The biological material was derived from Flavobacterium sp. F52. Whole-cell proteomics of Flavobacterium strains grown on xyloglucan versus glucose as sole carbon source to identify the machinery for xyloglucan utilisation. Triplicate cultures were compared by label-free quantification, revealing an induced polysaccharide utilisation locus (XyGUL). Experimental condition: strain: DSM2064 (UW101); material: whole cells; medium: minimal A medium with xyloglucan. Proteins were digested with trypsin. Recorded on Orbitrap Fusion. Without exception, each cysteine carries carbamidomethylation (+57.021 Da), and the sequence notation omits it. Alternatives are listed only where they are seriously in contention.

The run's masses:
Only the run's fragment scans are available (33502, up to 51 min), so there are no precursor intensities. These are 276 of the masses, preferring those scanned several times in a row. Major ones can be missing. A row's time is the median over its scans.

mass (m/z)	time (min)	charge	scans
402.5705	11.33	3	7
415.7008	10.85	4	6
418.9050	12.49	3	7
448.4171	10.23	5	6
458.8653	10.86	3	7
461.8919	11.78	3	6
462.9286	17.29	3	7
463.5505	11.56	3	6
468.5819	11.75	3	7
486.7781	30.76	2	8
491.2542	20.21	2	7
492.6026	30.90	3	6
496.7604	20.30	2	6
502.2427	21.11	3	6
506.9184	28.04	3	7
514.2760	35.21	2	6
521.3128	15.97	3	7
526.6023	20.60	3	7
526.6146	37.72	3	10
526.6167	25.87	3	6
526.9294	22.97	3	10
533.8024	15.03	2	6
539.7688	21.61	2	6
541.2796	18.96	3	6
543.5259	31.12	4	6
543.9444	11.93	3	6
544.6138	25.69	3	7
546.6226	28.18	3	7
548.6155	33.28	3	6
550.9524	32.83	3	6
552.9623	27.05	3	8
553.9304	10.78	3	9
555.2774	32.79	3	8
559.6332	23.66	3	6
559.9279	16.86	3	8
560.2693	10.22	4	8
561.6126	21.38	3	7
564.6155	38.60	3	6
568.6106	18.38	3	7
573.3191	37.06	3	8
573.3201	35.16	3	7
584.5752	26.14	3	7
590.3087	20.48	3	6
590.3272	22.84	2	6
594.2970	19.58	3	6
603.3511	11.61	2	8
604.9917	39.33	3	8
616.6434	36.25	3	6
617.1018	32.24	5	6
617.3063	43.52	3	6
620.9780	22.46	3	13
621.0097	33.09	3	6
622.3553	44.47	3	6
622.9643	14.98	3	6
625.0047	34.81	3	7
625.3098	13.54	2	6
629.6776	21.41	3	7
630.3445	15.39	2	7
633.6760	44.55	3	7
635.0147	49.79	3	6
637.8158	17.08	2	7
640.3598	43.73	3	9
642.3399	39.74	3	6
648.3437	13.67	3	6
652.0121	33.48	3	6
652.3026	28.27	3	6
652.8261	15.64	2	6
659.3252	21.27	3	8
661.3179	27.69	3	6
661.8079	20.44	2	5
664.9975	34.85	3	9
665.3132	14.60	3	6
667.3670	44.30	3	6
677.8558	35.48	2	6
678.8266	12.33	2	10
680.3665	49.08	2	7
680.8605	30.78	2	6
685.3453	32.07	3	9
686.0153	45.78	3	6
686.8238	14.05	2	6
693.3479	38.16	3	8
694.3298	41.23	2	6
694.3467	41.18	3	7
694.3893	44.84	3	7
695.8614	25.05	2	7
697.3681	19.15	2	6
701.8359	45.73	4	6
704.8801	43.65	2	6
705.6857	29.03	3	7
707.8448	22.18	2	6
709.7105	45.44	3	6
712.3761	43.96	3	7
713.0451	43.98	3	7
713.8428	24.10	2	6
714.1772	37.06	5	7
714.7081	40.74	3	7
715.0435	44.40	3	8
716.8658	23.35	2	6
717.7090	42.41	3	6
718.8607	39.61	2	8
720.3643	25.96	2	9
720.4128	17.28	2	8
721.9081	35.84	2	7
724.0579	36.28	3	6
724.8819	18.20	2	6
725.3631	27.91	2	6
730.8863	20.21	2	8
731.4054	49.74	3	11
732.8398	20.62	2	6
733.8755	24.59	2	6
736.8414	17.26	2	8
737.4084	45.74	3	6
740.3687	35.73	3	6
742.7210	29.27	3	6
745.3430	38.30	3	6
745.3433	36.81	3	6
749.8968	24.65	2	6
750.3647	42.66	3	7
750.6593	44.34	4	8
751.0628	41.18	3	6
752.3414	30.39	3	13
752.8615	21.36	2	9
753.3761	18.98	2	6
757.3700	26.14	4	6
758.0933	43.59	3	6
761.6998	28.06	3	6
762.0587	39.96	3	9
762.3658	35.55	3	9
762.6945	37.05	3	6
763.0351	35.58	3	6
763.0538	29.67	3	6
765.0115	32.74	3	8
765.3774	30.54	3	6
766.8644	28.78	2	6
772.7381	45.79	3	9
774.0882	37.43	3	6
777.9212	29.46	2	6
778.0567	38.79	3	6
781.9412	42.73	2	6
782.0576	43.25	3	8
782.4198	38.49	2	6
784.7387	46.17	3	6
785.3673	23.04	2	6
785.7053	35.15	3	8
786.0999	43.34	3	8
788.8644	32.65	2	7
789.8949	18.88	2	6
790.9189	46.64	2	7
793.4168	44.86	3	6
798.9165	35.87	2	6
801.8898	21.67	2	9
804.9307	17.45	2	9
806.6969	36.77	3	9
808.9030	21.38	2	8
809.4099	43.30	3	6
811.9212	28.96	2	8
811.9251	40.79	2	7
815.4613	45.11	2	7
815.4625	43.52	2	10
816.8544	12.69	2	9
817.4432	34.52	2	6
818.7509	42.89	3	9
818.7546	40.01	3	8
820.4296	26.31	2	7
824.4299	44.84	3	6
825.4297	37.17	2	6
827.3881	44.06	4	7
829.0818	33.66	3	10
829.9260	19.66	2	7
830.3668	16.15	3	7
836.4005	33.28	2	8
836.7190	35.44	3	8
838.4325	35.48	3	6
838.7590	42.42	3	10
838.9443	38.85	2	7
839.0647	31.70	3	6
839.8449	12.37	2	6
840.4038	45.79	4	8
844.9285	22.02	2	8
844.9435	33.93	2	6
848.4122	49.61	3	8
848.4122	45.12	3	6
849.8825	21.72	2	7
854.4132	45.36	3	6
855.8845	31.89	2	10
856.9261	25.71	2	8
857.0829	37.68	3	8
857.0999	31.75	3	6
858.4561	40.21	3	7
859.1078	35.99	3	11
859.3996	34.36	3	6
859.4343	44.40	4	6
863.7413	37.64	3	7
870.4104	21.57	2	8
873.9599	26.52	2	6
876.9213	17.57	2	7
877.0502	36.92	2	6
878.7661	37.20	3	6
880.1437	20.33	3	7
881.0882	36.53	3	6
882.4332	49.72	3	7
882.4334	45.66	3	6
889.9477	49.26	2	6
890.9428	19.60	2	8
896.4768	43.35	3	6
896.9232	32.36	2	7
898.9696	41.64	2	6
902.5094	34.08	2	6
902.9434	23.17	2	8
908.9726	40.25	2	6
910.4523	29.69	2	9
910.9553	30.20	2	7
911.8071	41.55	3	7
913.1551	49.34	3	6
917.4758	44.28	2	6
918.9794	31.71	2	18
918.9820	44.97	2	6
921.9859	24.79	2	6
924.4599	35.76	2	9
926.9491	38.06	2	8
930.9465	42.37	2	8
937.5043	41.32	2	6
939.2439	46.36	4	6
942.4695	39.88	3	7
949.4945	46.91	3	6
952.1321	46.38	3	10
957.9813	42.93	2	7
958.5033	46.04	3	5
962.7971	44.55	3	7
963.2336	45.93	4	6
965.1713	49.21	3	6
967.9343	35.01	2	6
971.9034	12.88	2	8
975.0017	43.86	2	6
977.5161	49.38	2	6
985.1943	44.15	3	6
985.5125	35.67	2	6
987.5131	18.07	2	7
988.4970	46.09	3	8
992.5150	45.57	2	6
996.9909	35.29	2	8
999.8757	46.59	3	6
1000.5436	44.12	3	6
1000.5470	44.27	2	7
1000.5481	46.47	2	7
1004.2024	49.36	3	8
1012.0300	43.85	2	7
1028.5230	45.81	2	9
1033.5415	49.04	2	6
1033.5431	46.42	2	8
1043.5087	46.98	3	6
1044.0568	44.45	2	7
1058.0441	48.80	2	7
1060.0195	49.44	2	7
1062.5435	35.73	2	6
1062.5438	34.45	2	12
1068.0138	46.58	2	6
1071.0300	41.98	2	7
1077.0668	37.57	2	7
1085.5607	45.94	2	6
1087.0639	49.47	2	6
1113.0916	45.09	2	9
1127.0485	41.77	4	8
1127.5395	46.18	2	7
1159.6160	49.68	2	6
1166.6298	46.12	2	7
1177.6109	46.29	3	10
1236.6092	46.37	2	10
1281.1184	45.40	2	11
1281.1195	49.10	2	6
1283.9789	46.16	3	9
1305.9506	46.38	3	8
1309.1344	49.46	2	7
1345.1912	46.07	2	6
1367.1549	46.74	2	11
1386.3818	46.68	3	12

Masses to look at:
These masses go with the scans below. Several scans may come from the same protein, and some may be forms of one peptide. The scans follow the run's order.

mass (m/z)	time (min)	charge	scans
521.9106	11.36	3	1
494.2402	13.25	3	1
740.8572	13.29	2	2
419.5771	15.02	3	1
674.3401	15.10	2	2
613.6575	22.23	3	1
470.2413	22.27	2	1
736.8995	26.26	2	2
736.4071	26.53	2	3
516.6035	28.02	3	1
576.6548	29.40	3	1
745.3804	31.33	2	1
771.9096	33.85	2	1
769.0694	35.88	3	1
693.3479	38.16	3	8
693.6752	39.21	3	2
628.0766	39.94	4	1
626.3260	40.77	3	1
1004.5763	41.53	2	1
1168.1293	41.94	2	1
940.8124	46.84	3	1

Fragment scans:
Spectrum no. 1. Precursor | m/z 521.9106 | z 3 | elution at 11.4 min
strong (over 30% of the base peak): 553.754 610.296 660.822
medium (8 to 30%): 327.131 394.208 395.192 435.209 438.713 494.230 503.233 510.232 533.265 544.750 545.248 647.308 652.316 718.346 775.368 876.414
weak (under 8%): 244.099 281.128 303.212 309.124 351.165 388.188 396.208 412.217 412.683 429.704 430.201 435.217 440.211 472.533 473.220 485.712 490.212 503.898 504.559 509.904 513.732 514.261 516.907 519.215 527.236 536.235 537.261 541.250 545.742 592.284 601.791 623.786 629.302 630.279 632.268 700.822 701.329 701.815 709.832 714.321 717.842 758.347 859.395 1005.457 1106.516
Peak annotations: {"303.21": "y2", "533.27": "y4", "647.31": "y5", "775.37": "y6", "388.19": "y6++", "876.41": "y7", "438.71": "y7++", "1005.46": "y8", "503.23": "y8++", "1106.52": "y9", "553.75": "y9++", "610.30": "y10++", "660.82": "y11++", "717.84": "y12++", "629.30": "y5-H2O", "630.28": "y5-NH3", "758.35": "y6-NH3", "859.40": "y7-NH3", "429.70": "y7-H2O++", "430.20": "y7-NH3++", "494.23": "y8-H2O++", "544.75": "y9-H2O++", "545.25": "y9-NH3++", "601.79": "y10-NH3++", "652.32": "y11-NH3++", "327.13": "b3-H2O", "440.21": "b4-H2O", "718.35": "y12++ 13C"}
Best match: ENTLTETQNDDRK (0.99)

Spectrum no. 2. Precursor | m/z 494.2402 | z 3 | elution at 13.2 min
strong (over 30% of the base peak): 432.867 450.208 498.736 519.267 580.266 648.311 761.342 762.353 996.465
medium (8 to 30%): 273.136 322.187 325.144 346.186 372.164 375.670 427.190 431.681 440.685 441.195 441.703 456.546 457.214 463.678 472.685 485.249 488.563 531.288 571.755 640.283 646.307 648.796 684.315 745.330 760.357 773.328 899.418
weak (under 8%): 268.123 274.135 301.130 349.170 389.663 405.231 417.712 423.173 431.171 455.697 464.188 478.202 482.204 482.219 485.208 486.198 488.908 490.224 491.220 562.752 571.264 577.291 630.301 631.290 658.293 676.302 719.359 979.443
Peak annotations: {"519.27": "y4", "648.31": "y5", "762.35": "y6", "899.42": "y7", "450.21": "y7++", "996.47": "y8", "498.74": "y8++", "580.27": "y9++", "648.80": "y10++", "432.87": "y10+++", "684.32": "y11++", "456.55": "y11+++", "322.19": "b3", "485.25": "b4", "719.36": "b6", "630.30": "y5-H2O", "631.29": "y5-NH3", "745.33": "y6-NH3", "979.44": "y8-NH3", "490.22": "y8-NH3++", "571.26": "y9-H2O++", "571.76": "y9-NH3++", "640.28": "y10-NH3++", "488.56": "precursor-NH3+++", "273.14": "int(HY-CO)", "301.13": "int(HY)", "372.16": "int(AHY)", "478.20": "int(PHNE)"}
Best match: LAHYPHNENMVR (0.99)
Protein: a variant or close relative of Beta-glucuronidase (NU08_3384, A0A444VVS8, Flavobacterium anhuiense)

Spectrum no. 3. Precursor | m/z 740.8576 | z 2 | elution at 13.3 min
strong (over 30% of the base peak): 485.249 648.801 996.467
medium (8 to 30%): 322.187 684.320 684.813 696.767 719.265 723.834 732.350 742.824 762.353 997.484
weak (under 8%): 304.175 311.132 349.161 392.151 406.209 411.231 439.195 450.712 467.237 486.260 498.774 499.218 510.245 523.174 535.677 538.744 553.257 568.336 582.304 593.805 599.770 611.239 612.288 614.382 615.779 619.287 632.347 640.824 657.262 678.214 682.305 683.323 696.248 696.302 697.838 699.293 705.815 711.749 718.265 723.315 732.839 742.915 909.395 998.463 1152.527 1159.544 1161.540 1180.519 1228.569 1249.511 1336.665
The same neutral mass as scan 2, at another charge and at about the same time. Shared peaks include that scan's b3, b4, y6, y8, y10++ and y11++.
Peak annotations: {"762.35": "y6", "996.47": "y8", "1159.54": "y9", "648.80": "y10++", "684.32": "y11++", "322.19": "b3", "485.25": "b4", "582.30": "b5", "538.74": "b9++", "304.18": "b3-H2O", "467.24": "b4-H2O", "732.35": "precursor-NH3++", "349.16": "int(PHN)"}
Best match: LAHYPHNENMVR (0.99)
Protein: a variant or close relative of Beta-glucuronidase (NU08_3384, A0A444VVS8, Flavobacterium anhuiense)

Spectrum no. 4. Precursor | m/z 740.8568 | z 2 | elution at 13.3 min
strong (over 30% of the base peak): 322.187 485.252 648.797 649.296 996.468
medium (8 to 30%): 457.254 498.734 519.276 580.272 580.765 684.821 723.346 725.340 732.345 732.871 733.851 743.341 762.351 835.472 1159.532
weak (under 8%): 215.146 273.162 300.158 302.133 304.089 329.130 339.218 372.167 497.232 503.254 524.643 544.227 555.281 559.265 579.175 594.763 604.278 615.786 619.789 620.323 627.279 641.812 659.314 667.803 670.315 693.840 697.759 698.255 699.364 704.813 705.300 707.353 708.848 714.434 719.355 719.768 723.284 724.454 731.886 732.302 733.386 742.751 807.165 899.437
The same neutral mass as scan 2, at another charge and at about the same time. Recurring here: that scan's b4, b6, y4, y6, y8, y8++, y9++ and y10++.
Peak annotations: {"519.28": "y4", "762.35": "y6", "996.47": "y8", "498.73": "y8++", "1159.53": "y9", "580.27": "y9++", "648.80": "y10++", "322.19": "b3", "485.25": "b4", "719.36": "b6", "604.28": "b10++", "457.25": "a4", "732.35": "precursor-NH3++", "372.17": "int(AHY)", "723.28": "int(PHNENM)", "649.30": "y10++ 13C"}
Best match: LAHYPHNENMVR (0.99)
Protein: a variant or close relative of Beta-glucuronidase (NU08_3384, A0A444VVS8, Flavobacterium anhuiense)

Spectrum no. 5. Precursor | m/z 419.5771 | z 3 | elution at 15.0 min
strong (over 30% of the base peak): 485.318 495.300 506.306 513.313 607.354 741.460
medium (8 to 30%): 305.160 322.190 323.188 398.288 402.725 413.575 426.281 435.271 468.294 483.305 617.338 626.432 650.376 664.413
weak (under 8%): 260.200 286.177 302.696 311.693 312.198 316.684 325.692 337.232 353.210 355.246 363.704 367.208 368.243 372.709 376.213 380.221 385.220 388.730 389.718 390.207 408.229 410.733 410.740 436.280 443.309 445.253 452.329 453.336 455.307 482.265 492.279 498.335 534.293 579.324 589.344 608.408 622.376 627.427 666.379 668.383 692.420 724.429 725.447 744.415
Peak annotations: {"322.19": "y2", "435.27": "y3", "506.31": "y4", "607.35": "y5", "744.42": "y6", "372.71": "y6++", "355.25": "b3", "426.28": "b4", "513.31": "b5", "650.38": "b6", "325.69": "b6++", "376.21": "b7++", "305.16": "y2-NH3", "589.34": "y5-H2O", "363.70": "y6-H2O++", "492.28": "y9-H2O++", "337.23": "b3-H2O", "495.30": "b5-H2O", "316.68": "b6-H2O++", "367.21": "b7-H2O++", "402.73": "b8-H2O++", "398.29": "a4", "485.32": "a5", "622.38": "a6", "413.58": "precursor-H2O+++", "286.18": "int(TAI)"}
Best match: RVVASHTAIFR (0.99)
Protein: 30S ribosomal protein S1 (NU08_2357, A0A444VYS3, Flavobacterium anhuiense)

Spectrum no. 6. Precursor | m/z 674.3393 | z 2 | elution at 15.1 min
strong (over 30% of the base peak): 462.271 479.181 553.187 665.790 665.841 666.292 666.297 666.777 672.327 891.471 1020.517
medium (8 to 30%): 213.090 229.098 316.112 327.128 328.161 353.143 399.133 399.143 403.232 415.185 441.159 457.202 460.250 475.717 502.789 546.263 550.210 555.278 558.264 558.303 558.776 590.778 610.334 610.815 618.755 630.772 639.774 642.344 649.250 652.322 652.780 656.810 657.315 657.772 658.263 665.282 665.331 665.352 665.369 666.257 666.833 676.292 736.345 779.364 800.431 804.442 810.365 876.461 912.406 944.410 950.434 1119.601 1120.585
Peak annotations: {"804.44": "y7", "891.47": "y8", "1020.52": "y9", "328.16": "b3", "457.20": "b4", "665.33": "precursor-H2O++"}
Best match: NNVESSLEEAKK (0.90)

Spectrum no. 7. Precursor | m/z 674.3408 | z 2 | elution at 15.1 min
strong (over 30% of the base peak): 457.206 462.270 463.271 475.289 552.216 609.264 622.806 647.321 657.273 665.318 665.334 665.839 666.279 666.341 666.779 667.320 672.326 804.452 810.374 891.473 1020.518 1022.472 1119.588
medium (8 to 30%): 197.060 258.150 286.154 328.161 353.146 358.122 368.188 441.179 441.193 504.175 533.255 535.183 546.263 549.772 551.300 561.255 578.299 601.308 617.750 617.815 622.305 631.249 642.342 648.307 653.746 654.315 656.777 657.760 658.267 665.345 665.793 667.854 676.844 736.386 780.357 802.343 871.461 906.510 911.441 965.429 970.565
The same precursor as scan 6 and at about the same time. Shared peaks include that scan's b3, b4, y7, y8 and y9.
Peak annotations: {"475.29": "y4", "804.45": "y7", "891.47": "y8", "1020.52": "y9", "1119.59": "y10", "328.16": "b3", "457.21": "b4", "551.30": "y10-H2O++", "665.33": "precursor-H2O++", "665.84": "precursor-NH3++", "666.34": "precursor-NH3++ 13C"}
Best match: NNVESSLEEAKK (0.90)

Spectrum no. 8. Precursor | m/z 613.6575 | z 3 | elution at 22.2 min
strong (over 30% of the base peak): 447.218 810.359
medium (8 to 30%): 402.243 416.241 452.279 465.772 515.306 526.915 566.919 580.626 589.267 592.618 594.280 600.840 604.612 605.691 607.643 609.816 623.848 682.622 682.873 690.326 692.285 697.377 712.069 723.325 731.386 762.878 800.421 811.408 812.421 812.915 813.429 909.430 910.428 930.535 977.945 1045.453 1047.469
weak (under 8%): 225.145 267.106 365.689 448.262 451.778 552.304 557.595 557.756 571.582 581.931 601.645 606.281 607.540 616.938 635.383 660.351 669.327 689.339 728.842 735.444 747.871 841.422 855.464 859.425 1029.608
Peak annotations: {"447.22": "y5", "594.28": "y6", "723.33": "y7", "810.36": "y8", "909.43": "y9", "609.82": "y12++", "812.42": "y15++", "416.24": "b7++", "930.54": "b8", "465.77": "b8++", "1029.61": "b9", "515.31": "b9++", "811.41": "b15++"}
Best match: SKYNKPIVVSEFGGDAK (0.99)
Protein: Beta-glucuronidase (NU08_3384, A0A444VVS8, Flavobacterium anhuiense)

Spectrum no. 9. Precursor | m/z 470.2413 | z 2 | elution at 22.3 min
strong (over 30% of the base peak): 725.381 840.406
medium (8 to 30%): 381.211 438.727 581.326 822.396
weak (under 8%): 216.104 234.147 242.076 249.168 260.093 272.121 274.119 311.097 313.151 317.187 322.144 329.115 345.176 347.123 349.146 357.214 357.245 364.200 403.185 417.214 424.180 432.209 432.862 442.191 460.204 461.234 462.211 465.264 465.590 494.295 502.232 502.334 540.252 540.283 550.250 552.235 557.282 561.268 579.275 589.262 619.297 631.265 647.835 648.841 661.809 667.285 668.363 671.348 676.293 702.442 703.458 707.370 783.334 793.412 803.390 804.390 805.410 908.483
Peak annotations: {"381.21": "y3", "494.30": "y4", "581.33": "y5", "668.36": "y6", "725.38": "y7", "840.41": "y8", "272.12": "b3", "707.37": "y7-H2O", "822.40": "y8-H2O", "461.23": "precursor-H2O++", "345.18": "int(GSSI)"}
Best match: VDGSSIFSK (0.99)

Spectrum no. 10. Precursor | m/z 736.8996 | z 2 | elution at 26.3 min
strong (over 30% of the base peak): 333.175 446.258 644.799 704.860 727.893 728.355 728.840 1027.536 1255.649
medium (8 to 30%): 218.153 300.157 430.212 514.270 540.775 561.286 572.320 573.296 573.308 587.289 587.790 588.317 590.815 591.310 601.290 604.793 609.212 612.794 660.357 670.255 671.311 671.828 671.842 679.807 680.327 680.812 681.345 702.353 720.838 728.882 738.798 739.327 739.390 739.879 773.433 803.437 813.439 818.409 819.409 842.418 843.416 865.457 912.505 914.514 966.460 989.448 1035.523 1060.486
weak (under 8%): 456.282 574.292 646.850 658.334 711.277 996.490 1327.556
Peak annotations: {"218.15": "y2", "333.18": "y3", "446.26": "y4", "561.29": "y5", "660.36": "y6", "773.43": "y7", "572.32": "y10++", "601.29": "b5", "813.44": "b7", "912.51": "b8", "1027.54": "b9", "514.27": "b9++", "1255.65": "b11", "671.84": "y12-NH3++", "573.30": "a5", "727.89": "precursor-H2O++"}
Best match: ITDRDVIVDIN[Deamidated]AK (0.99)
Protein: 30S ribosomal protein S1 (NU08_2357, A0A444VYS3, Flavobacterium anhuiense)

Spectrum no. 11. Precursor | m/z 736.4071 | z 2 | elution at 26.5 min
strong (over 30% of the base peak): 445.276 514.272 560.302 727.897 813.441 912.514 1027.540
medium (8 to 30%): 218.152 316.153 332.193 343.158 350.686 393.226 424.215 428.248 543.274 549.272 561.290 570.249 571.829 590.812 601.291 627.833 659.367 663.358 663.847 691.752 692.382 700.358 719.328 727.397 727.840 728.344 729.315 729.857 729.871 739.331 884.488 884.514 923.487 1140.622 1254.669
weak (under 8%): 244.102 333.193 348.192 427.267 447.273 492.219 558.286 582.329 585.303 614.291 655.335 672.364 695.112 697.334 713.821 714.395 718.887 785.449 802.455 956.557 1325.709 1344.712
Against scan 10, this peptide measures about 0.98 Da lighter. Shared peaks include scan 10's b5, b7, b8, b9, b9++ and y2. Shifted by that mass: scan 10's b11 to 1254.67, y3 to 332.19, y4 to 445.28, y5 to 560.30, y6 to 659.37.
Peak annotations: {"218.15": "y2", "332.19": "y3", "445.28": "y4", "560.30": "y5", "659.37": "y6", "571.83": "y10++", "601.29": "b5", "700.36": "b6", "350.69": "b6++", "813.44": "b7", "912.51": "b8", "1027.54": "b9", "514.27": "b9++", "1140.62": "b10", "1254.67": "b11", "627.83": "b11++", "1325.71": "b12", "663.36": "b12++", "428.25": "y4-NH3", "543.27": "y5-NH3", "427.27": "y8-H2O++", "672.36": "a6", "785.45": "a7", "884.51": "a8", "727.40": "precursor-H2O++", "727.90": "precursor-NH3++", "343.16": "int(DIN)"}
Best match: ITDRDVIVDINAK (0.99)
Protein: 30S ribosomal protein S1 (NU08_2357, A0A444VYS3, Flavobacterium anhuiense)

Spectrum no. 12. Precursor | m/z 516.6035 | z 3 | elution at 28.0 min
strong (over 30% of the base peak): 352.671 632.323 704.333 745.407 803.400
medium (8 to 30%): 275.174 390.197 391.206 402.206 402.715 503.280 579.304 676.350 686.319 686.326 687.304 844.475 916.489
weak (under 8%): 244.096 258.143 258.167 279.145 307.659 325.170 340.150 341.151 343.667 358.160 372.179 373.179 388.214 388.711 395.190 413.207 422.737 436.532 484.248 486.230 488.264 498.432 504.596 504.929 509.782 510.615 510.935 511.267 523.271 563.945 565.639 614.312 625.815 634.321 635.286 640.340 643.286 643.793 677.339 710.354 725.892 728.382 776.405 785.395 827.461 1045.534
Peak annotations: {"275.17": "y2", "390.20": "y3", "503.28": "y4", "632.32": "y5", "745.41": "y6", "844.48": "y7", "422.74": "y7++", "579.30": "y10++", "391.21": "b3", "488.26": "b4", "704.33": "b6", "352.67": "b6++", "803.40": "b7", "402.21": "b7++", "916.49": "b8", "1045.53": "b9", "523.27": "b9++", "258.14": "y2-NH3", "614.31": "y5-H2O", "307.66": "y5-H2O++", "728.38": "y6-NH3", "827.46": "y7-NH3", "279.15": "b5-H2O++", "686.33": "b6-H2O", "687.30": "b6-NH3", "343.67": "b6-H2O++", "785.40": "b7-H2O", "510.94": "precursor-NH3+++", "340.15": "int(ELD-H2O)", "358.16": "int(ELD)"}
Best match: [Delta:H(2)C(2)]-INHPSEVLELDQK (0.80)
Protein: 30S ribosomal protein S1 (NU08_2357, A0A444VYS3, Flavobacterium anhuiense), if the peptide is right

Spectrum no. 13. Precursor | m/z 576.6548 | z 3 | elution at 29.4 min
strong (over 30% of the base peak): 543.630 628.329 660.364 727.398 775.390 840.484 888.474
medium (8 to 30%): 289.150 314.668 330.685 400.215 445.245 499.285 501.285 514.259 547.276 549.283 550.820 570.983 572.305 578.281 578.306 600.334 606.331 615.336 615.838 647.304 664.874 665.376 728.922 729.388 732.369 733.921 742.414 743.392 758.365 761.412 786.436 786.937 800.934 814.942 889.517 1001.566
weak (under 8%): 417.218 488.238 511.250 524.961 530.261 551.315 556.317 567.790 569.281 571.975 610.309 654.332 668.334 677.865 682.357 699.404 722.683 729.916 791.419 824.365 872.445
Peak annotations: {"547.28": "y4", "660.36": "y5", "330.69": "y5++", "775.39": "y6", "888.47": "y7", "1001.57": "y8", "501.29": "y8++", "550.82": "y9++", "615.34": "y10++", "664.87": "y11++", "728.92": "y12++", "786.44": "y13++", "814.94": "y14++", "543.63": "y14+++", "400.22": "b4", "499.29": "b5", "628.33": "b6", "314.67": "b6++", "727.40": "b7", "840.48": "b8", "733.92": "b13++", "791.42": "b14++", "530.26": "y4-NH3", "758.37": "y6-NH3", "606.33": "y10-H2O++", "610.31": "b6-H2O", "600.33": "a6", "699.40": "a7", "570.98": "precursor-NH3+++", "514.26": "int(DIRE)", "615.84": "y10++ 13C", "665.38": "y11++ 13C", "786.94": "y13++ 13C"}
Best match: VGDKVEVLIDIREDK (0.99)
Protein: 30S ribosomal protein S1 (NU08_2357, A0A444VYS3, Flavobacterium anhuiense)

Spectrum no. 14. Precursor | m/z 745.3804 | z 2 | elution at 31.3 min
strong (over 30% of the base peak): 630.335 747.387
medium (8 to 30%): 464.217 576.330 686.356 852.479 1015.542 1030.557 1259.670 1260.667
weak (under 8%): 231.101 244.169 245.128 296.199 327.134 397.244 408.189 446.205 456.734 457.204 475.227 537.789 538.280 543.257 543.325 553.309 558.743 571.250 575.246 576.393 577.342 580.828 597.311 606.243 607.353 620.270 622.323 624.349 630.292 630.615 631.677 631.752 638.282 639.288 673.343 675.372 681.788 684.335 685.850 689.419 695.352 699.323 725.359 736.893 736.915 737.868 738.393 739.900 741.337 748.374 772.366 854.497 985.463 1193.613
Peak annotations: {"576.33": "y5", "689.42": "y6", "852.48": "y7", "1015.54": "y8", "1259.67": "y10", "630.34": "y10++", "231.10": "b2", "475.23": "b4", "638.28": "b5", "685.85": "y11-H2O++", "686.36": "y11-NH3++", "457.20": "b4-H2O", "620.27": "b5-H2O", "245.13": "int(PF)", "327.13": "int(YY)", "408.19": "int(PFY)", "684.34": "int(PFYYL)", "1260.67": "y10 13C"}
Best match: TEPFYYLSVDKK (0.90)

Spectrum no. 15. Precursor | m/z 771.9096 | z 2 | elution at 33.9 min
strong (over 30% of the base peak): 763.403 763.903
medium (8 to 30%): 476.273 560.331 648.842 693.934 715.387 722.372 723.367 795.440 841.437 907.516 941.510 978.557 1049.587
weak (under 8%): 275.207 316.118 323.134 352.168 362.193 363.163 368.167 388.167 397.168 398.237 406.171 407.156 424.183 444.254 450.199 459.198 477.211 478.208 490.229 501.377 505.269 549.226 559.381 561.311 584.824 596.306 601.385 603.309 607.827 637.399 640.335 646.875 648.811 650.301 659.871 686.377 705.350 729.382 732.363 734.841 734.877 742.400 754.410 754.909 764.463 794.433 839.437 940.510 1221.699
Peak annotations: {"476.27": "y4", "841.44": "y7", "940.51": "y8", "648.84": "y11++", "722.37": "y12++", "490.23": "b4", "603.31": "b5", "839.44": "b7", "686.38": "y6-H2O", "640.34": "y11-NH3++", "763.40": "precursor-NH3++", "763.90": "precursor-NH3++ 13C"}
Best match: VFENLVHEVEVTK (0.99)
Protein: alpha-L-rhamnosidase (BB050_03349, A0AAC9GJL6, Flavobacterium anhuiense)

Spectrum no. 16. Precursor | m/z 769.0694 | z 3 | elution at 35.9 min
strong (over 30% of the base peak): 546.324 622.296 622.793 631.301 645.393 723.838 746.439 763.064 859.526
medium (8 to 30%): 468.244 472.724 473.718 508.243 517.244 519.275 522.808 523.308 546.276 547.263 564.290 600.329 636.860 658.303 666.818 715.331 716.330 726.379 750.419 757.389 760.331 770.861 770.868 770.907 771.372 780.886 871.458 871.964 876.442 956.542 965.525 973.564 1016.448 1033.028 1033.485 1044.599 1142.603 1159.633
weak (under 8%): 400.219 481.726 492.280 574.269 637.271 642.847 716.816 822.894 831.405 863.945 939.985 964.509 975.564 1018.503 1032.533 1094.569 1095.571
Peak annotations: {"546.32": "y5", "645.39": "y6", "746.44": "y7", "859.53": "y8", "973.56": "y9", "1044.60": "y10", "522.81": "y10++", "1159.63": "y11", "636.86": "y12++", "871.46": "y16++", "939.99": "y17++", "1032.53": "y19++", "726.38": "y20+++", "564.29": "b5", "481.73": "b8++", "1033.49": "b9", "517.24": "b9++", "631.30": "b11++", "666.82": "b12++", "723.84": "b13++", "956.54": "y9-NH3", "1142.60": "y11-NH3", "546.28": "b5-H2O", "547.26": "b5-NH3", "472.72": "b8-H2O++", "1016.45": "b9-NH3", "508.24": "b9-H2O++", "622.30": "b11-H2O++", "622.79": "b11-NH3++", "658.30": "b12-NH3++", "715.33": "b13-NH3++", "771.37": "b14-H2O++", "763.06": "precursor-H2O+++", "400.22": "int(ANLT)", "523.31": "y10++ 13C", "871.96": "y16++ 13C", "1033.03": "y19++ 13C"}
Best match: QLNAHPWDALDANLTVGDKVK (0.99)
Protein: 30S ribosomal protein S1 (NU08_2357, A0A444VYS3, Flavobacterium anhuiense)

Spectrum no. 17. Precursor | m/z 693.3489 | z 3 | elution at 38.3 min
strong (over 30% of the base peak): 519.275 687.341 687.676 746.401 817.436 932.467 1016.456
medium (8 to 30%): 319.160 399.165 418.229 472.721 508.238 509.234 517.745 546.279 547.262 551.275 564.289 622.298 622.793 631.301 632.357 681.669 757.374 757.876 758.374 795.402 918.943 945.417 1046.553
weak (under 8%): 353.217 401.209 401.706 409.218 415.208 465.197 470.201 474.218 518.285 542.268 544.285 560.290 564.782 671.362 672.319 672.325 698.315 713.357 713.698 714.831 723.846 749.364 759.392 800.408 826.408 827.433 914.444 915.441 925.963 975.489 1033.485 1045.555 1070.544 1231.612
Compared with scan 16, this peptide measures about 227.16 Da lighter. Recurring here: that scan's b5, b9, b11++ and b13++. Shifted by that mass: scan 16's y5 to 319.16 (y3 here), y6 to 418.23 (y4 here), y7 to 519.28 (y5 here), y8 to 632.36 (y6 here), y9 to 746.40 (y7 here).
Peak annotations: {"319.16": "y3", "418.23": "y4", "519.28": "y5", "632.36": "y6", "746.40": "y7", "817.44": "y8", "409.22": "y8++", "932.47": "y9", "1045.56": "y10", "1231.61": "y12", "757.88": "y14++", "826.41": "y15++", "918.94": "y17++", "975.49": "y18++", "564.29": "b5", "1033.49": "b9", "631.30": "b11++", "723.85": "b13++", "401.21": "y4-NH3", "800.41": "y8-NH3", "914.44": "y9-H2O", "915.44": "y9-NH3", "749.36": "y14-NH3++", "546.28": "b5-H2O", "547.26": "b5-NH3", "415.21": "b7-H2O++", "945.42": "b8-NH3", "472.72": "b8-H2O++", "1016.46": "b9-NH3", "508.24": "b9-H2O++", "564.78": "b10-H2O++", "622.30": "b11-H2O++", "622.79": "b11-NH3++", "714.83": "b13-H2O++", "687.34": "precursor-H2O+++", "687.68": "precursor-NH3+++", "399.17": "int(PWD)", "470.20": "int(PWDA)", "698.32": "int(PWDALD)", "758.37": "y14++ 13C", "1046.55": "y10 13C"}
Best match: QLNAHPWDALDANLTVGDK (0.99)
Protein: 30S ribosomal protein S1 (NU08_2357, A0A444VYS3, Flavobacterium anhuiense)

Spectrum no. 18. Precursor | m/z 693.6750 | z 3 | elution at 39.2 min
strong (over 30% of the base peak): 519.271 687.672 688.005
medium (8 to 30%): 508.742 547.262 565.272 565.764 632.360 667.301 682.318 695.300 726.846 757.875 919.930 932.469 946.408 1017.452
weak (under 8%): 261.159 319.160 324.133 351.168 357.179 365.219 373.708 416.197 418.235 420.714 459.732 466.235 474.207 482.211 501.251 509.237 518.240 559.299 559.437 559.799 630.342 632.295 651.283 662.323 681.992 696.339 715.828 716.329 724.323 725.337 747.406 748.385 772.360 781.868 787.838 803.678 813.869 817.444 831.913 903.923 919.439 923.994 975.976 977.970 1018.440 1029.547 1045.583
Relative to scan 17, this peptide measures about 0.98 Da heavier. Shared peaks include that scan's y3, y4, y5, y6, y8, y9 and y14++. Shifted by that mass, divided by the ion's charge: scan 17's b5 to 565.27, b13++ to 724.32, y17++ to 919.44, y18++ to 975.98.
Peak annotations: {"319.16": "y3", "418.24": "y4", "519.27": "y5", "632.36": "y6", "373.71": "y7++", "817.44": "y8", "932.47": "y9", "757.88": "y14++", "919.44": "y17++", "975.98": "y18++", "357.18": "b3", "565.27": "b5", "662.32": "b6", "482.21": "b8++", "667.30": "b12++", "724.32": "b13++", "547.26": "b5-H2O", "416.20": "b7-NH3++", "946.41": "b8-NH3", "1017.45": "b9-NH3", "508.74": "b9-H2O++", "565.76": "b10-NH3++", "715.83": "b13-NH3++", "772.36": "b14-NH3++", "687.67": "precursor-H2O+++", "688.01": "precursor-NH3+++", "716.33": "b13-NH3++ 13C"}
Best match: QLN[Deamidated]AHPWDALDANLTVGDK (0.95)
Protein: 30S ribosomal protein S1 (NU08_2357, A0A444VYS3, Flavobacterium anhuiense)

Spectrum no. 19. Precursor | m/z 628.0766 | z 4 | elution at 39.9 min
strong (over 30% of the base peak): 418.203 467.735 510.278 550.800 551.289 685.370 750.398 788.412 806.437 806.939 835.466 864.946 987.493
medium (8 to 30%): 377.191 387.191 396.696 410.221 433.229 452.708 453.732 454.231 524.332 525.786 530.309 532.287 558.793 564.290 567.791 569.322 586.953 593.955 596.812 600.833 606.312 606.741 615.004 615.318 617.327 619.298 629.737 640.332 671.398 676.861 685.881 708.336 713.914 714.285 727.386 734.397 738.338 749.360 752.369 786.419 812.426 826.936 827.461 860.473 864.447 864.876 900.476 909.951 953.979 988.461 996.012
Peak annotations: {"524.33": "y4", "671.40": "y5", "786.42": "y6", "900.48": "y7", "987.49": "y8", "550.80": "y9++", "410.22": "y10+++", "788.41": "y13++", "738.34": "b6", "418.20": "b7++", "467.74": "b8++", "567.79": "b10++", "708.34": "b18+++", "606.31": "y10-NH3++", "558.79": "b10-H2O++"}
Best match: DKELHDPVLSFQLSNDFHVLR (0.99)

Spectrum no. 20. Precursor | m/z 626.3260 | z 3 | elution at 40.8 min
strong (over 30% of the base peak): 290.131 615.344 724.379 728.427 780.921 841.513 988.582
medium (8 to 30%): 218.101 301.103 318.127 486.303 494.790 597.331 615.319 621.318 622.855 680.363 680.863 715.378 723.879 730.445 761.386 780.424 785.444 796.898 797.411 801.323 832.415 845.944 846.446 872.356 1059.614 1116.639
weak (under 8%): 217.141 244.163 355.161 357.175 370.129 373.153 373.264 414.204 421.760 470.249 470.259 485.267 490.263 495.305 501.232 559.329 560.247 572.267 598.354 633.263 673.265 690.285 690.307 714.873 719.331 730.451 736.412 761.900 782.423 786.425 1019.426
Peak annotations: {"244.16": "y2", "486.30": "y4", "615.34": "y5", "728.43": "y6", "841.51": "y7", "988.58": "y8", "494.79": "y8++", "1059.61": "y9", "1116.64": "y10", "622.86": "y12++", "680.36": "y13++", "723.88": "y14++", "780.42": "y15++", "845.94": "y16++", "318.13": "b2", "633.26": "b5", "690.29": "b6", "597.33": "y5-H2O", "714.87": "y14-H2O++", "715.38": "y14-NH3++", "290.13": "a2", "357.18": "int(LEN)", "470.26": "int(LLEN)", "485.27": "int(LENK)", "724.38": "y14++ 13C", "846.45": "y16++ 13C"}
Best match: WMLSDGAGAFLLENKPK (0.99)

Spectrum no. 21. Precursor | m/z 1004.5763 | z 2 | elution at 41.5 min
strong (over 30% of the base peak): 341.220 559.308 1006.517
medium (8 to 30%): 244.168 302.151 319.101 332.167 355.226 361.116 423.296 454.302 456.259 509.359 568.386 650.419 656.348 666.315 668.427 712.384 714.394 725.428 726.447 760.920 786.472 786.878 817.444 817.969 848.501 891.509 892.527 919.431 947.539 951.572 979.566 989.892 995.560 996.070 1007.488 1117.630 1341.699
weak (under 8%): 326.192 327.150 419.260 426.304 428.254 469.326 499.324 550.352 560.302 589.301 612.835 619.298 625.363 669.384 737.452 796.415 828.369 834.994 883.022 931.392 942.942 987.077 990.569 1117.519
Peak annotations: {"244.17": "y2", "559.31": "y5", "341.22": "b3", "454.30": "b4", "668.43": "b6", "892.53": "b8", "979.57": "b9", "725.43": "b13++", "712.38": "y13-H2O++", "550.35": "b5-NH3", "650.42": "b6-H2O", "737.45": "b7-H2O", "817.44": "b15-H2O++", "995.56": "precursor-H2O++", "996.07": "precursor-NH3++"}
Best match: VQLILTSHSPFLISDLPK (0.90)

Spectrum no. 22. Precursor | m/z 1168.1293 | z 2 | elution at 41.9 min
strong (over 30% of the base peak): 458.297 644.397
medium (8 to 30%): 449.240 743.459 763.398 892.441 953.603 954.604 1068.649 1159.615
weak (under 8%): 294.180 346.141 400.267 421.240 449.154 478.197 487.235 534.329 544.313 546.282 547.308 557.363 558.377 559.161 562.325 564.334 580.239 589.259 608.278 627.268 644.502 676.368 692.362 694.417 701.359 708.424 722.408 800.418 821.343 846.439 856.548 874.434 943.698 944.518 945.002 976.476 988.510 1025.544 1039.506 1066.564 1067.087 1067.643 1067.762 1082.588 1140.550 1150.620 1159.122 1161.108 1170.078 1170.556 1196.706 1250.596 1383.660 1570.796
Peak annotations: {"458.30": "y4", "557.36": "y5", "644.40": "y6", "743.46": "y7", "856.55": "y8", "953.60": "y9", "1067.64": "y10", "534.33": "y10++", "722.41": "y13++", "1025.54": "y18++", "449.24": "b4", "562.33": "b5", "676.37": "b6", "763.40": "b7", "892.44": "b8", "1039.51": "b9", "1140.55": "b10", "544.31": "b5-H2O", "874.43": "b8-H2O", "1250.60": "b11-H2O", "1159.12": "precursor-H2O++", "1159.62": "precursor-NH3++", "954.60": "y9 13C", "1068.65": "y10 13C"}
Best match: ATLYINSEFTQNPIVSVPTLK (0.99)

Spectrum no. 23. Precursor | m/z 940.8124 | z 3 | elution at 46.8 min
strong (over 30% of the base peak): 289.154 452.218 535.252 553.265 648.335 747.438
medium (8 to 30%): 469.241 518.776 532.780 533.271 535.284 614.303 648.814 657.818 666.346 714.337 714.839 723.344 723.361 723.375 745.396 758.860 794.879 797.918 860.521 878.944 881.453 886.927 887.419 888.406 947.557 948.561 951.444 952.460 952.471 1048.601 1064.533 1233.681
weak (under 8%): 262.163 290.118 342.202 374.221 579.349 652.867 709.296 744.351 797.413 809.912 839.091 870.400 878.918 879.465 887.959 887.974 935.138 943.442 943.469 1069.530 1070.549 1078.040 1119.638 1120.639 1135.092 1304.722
Peak annotations: {"579.35": "y5", "747.44": "y7", "374.22": "y7++", "860.52": "y8", "947.56": "y9", "1048.60": "y10", "1119.64": "y11", "1233.68": "y12", "1304.72": "y13", "652.87": "y13++", "797.41": "y16++", "878.94": "y17++", "1078.04": "y21++", "289.15": "b2", "452.22": "b3", "553.27": "b4", "666.35": "b5", "723.38": "b6", "951.44": "b8", "1064.53": "b9", "745.40": "y15-NH3++", "1069.53": "y21-NH3++", "535.25": "b4-H2O", "648.34": "b5-H2O", "935.14": "precursor-NH3+++", "290.12": "int(SMA)", "797.92": "y16++ 13C", "948.56": "y9 13C", "1120.64": "y11 13C"}
Best match: [Delta:H(2)C(2)]-VYYTIGNNIYSMAANATSLPATALFK (0.85)

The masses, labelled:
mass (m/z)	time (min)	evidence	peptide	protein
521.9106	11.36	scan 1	ENTLTETQNDDRK	-
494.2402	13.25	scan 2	LAHYPHNENMVR	a variant or close relative of Beta-glucuronidase (A0A444VVS8)
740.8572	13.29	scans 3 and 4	LAHYPHNENMVR	a variant or close relative of Beta-glucuronidase (A0A444VVS8)
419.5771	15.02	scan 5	RVVASHTAIFR	30S ribosomal protein S1 (A0A444VYS3)
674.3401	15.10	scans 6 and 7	NNVESSLEEAKK	-
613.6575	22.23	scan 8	SKYNKPIVVSEFGGDAK	Beta-glucuronidase (A0A444VVS8)
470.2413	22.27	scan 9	VDGSSIFSK	-
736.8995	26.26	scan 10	ITDRDVIVDIN[Deamidated]AK	30S ribosomal protein S1 (A0A444VYS3)
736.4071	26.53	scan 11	ITDRDVIVDINAK	30S ribosomal protein S1 (A0A444VYS3)
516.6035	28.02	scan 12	[Delta:H(2)C(2)]-INHPSEVLELDQK (uncertain)	30S ribosomal protein S1 (A0A444VYS3), if the peptide is right
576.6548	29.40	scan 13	VGDKVEVLIDIREDK	30S ribosomal protein S1 (A0A444VYS3)
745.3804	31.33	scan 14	TEPFYYLSVDKK	-
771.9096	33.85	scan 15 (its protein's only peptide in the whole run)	VFENLVHEVEVTK	alpha-L-rhamnosidase (A0AAC9GJL6) (rests on one peptide)
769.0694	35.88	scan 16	QLNAHPWDALDANLTVGDKVK	30S ribosomal protein S1 (A0A444VYS3)
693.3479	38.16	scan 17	QLNAHPWDALDANLTVGDK	30S ribosomal protein S1 (A0A444VYS3)
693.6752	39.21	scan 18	QLN[Deamidated]AHPWDALDANLTVGDK	30S ribosomal protein S1 (A0A444VYS3)
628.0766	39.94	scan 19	DKELHDPVLSFQLSNDFHVLR	-
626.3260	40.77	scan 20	WMLSDGAGAFLLENKPK	-
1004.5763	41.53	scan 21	VQLILTSHSPFLISDLPK	-
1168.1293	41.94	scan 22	ATLYINSEFTQNPIVSVPTLK	-
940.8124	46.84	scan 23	[Delta:H(2)C(2)]-VYYTIGNNIYSMAANATSLPATALFK	-

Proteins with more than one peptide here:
- Scans 2, 3, 4 and 8: 2 peptides of Beta-glucuronidase (NU08_3384, A0A444VVS8, Flavobacterium anhuiense) or of its close relatives.
- Scans 5, 10, 11, 13, 16, 17 and 18: 5 peptides of 30S ribosomal protein S1 (NU08_2357, A0A444VYS3, Flavobacterium anhuiense). These scans cover residues 59-71, 89-103, 286-306 and 535-545 of its 591 residues. Scan 12 may belong here too.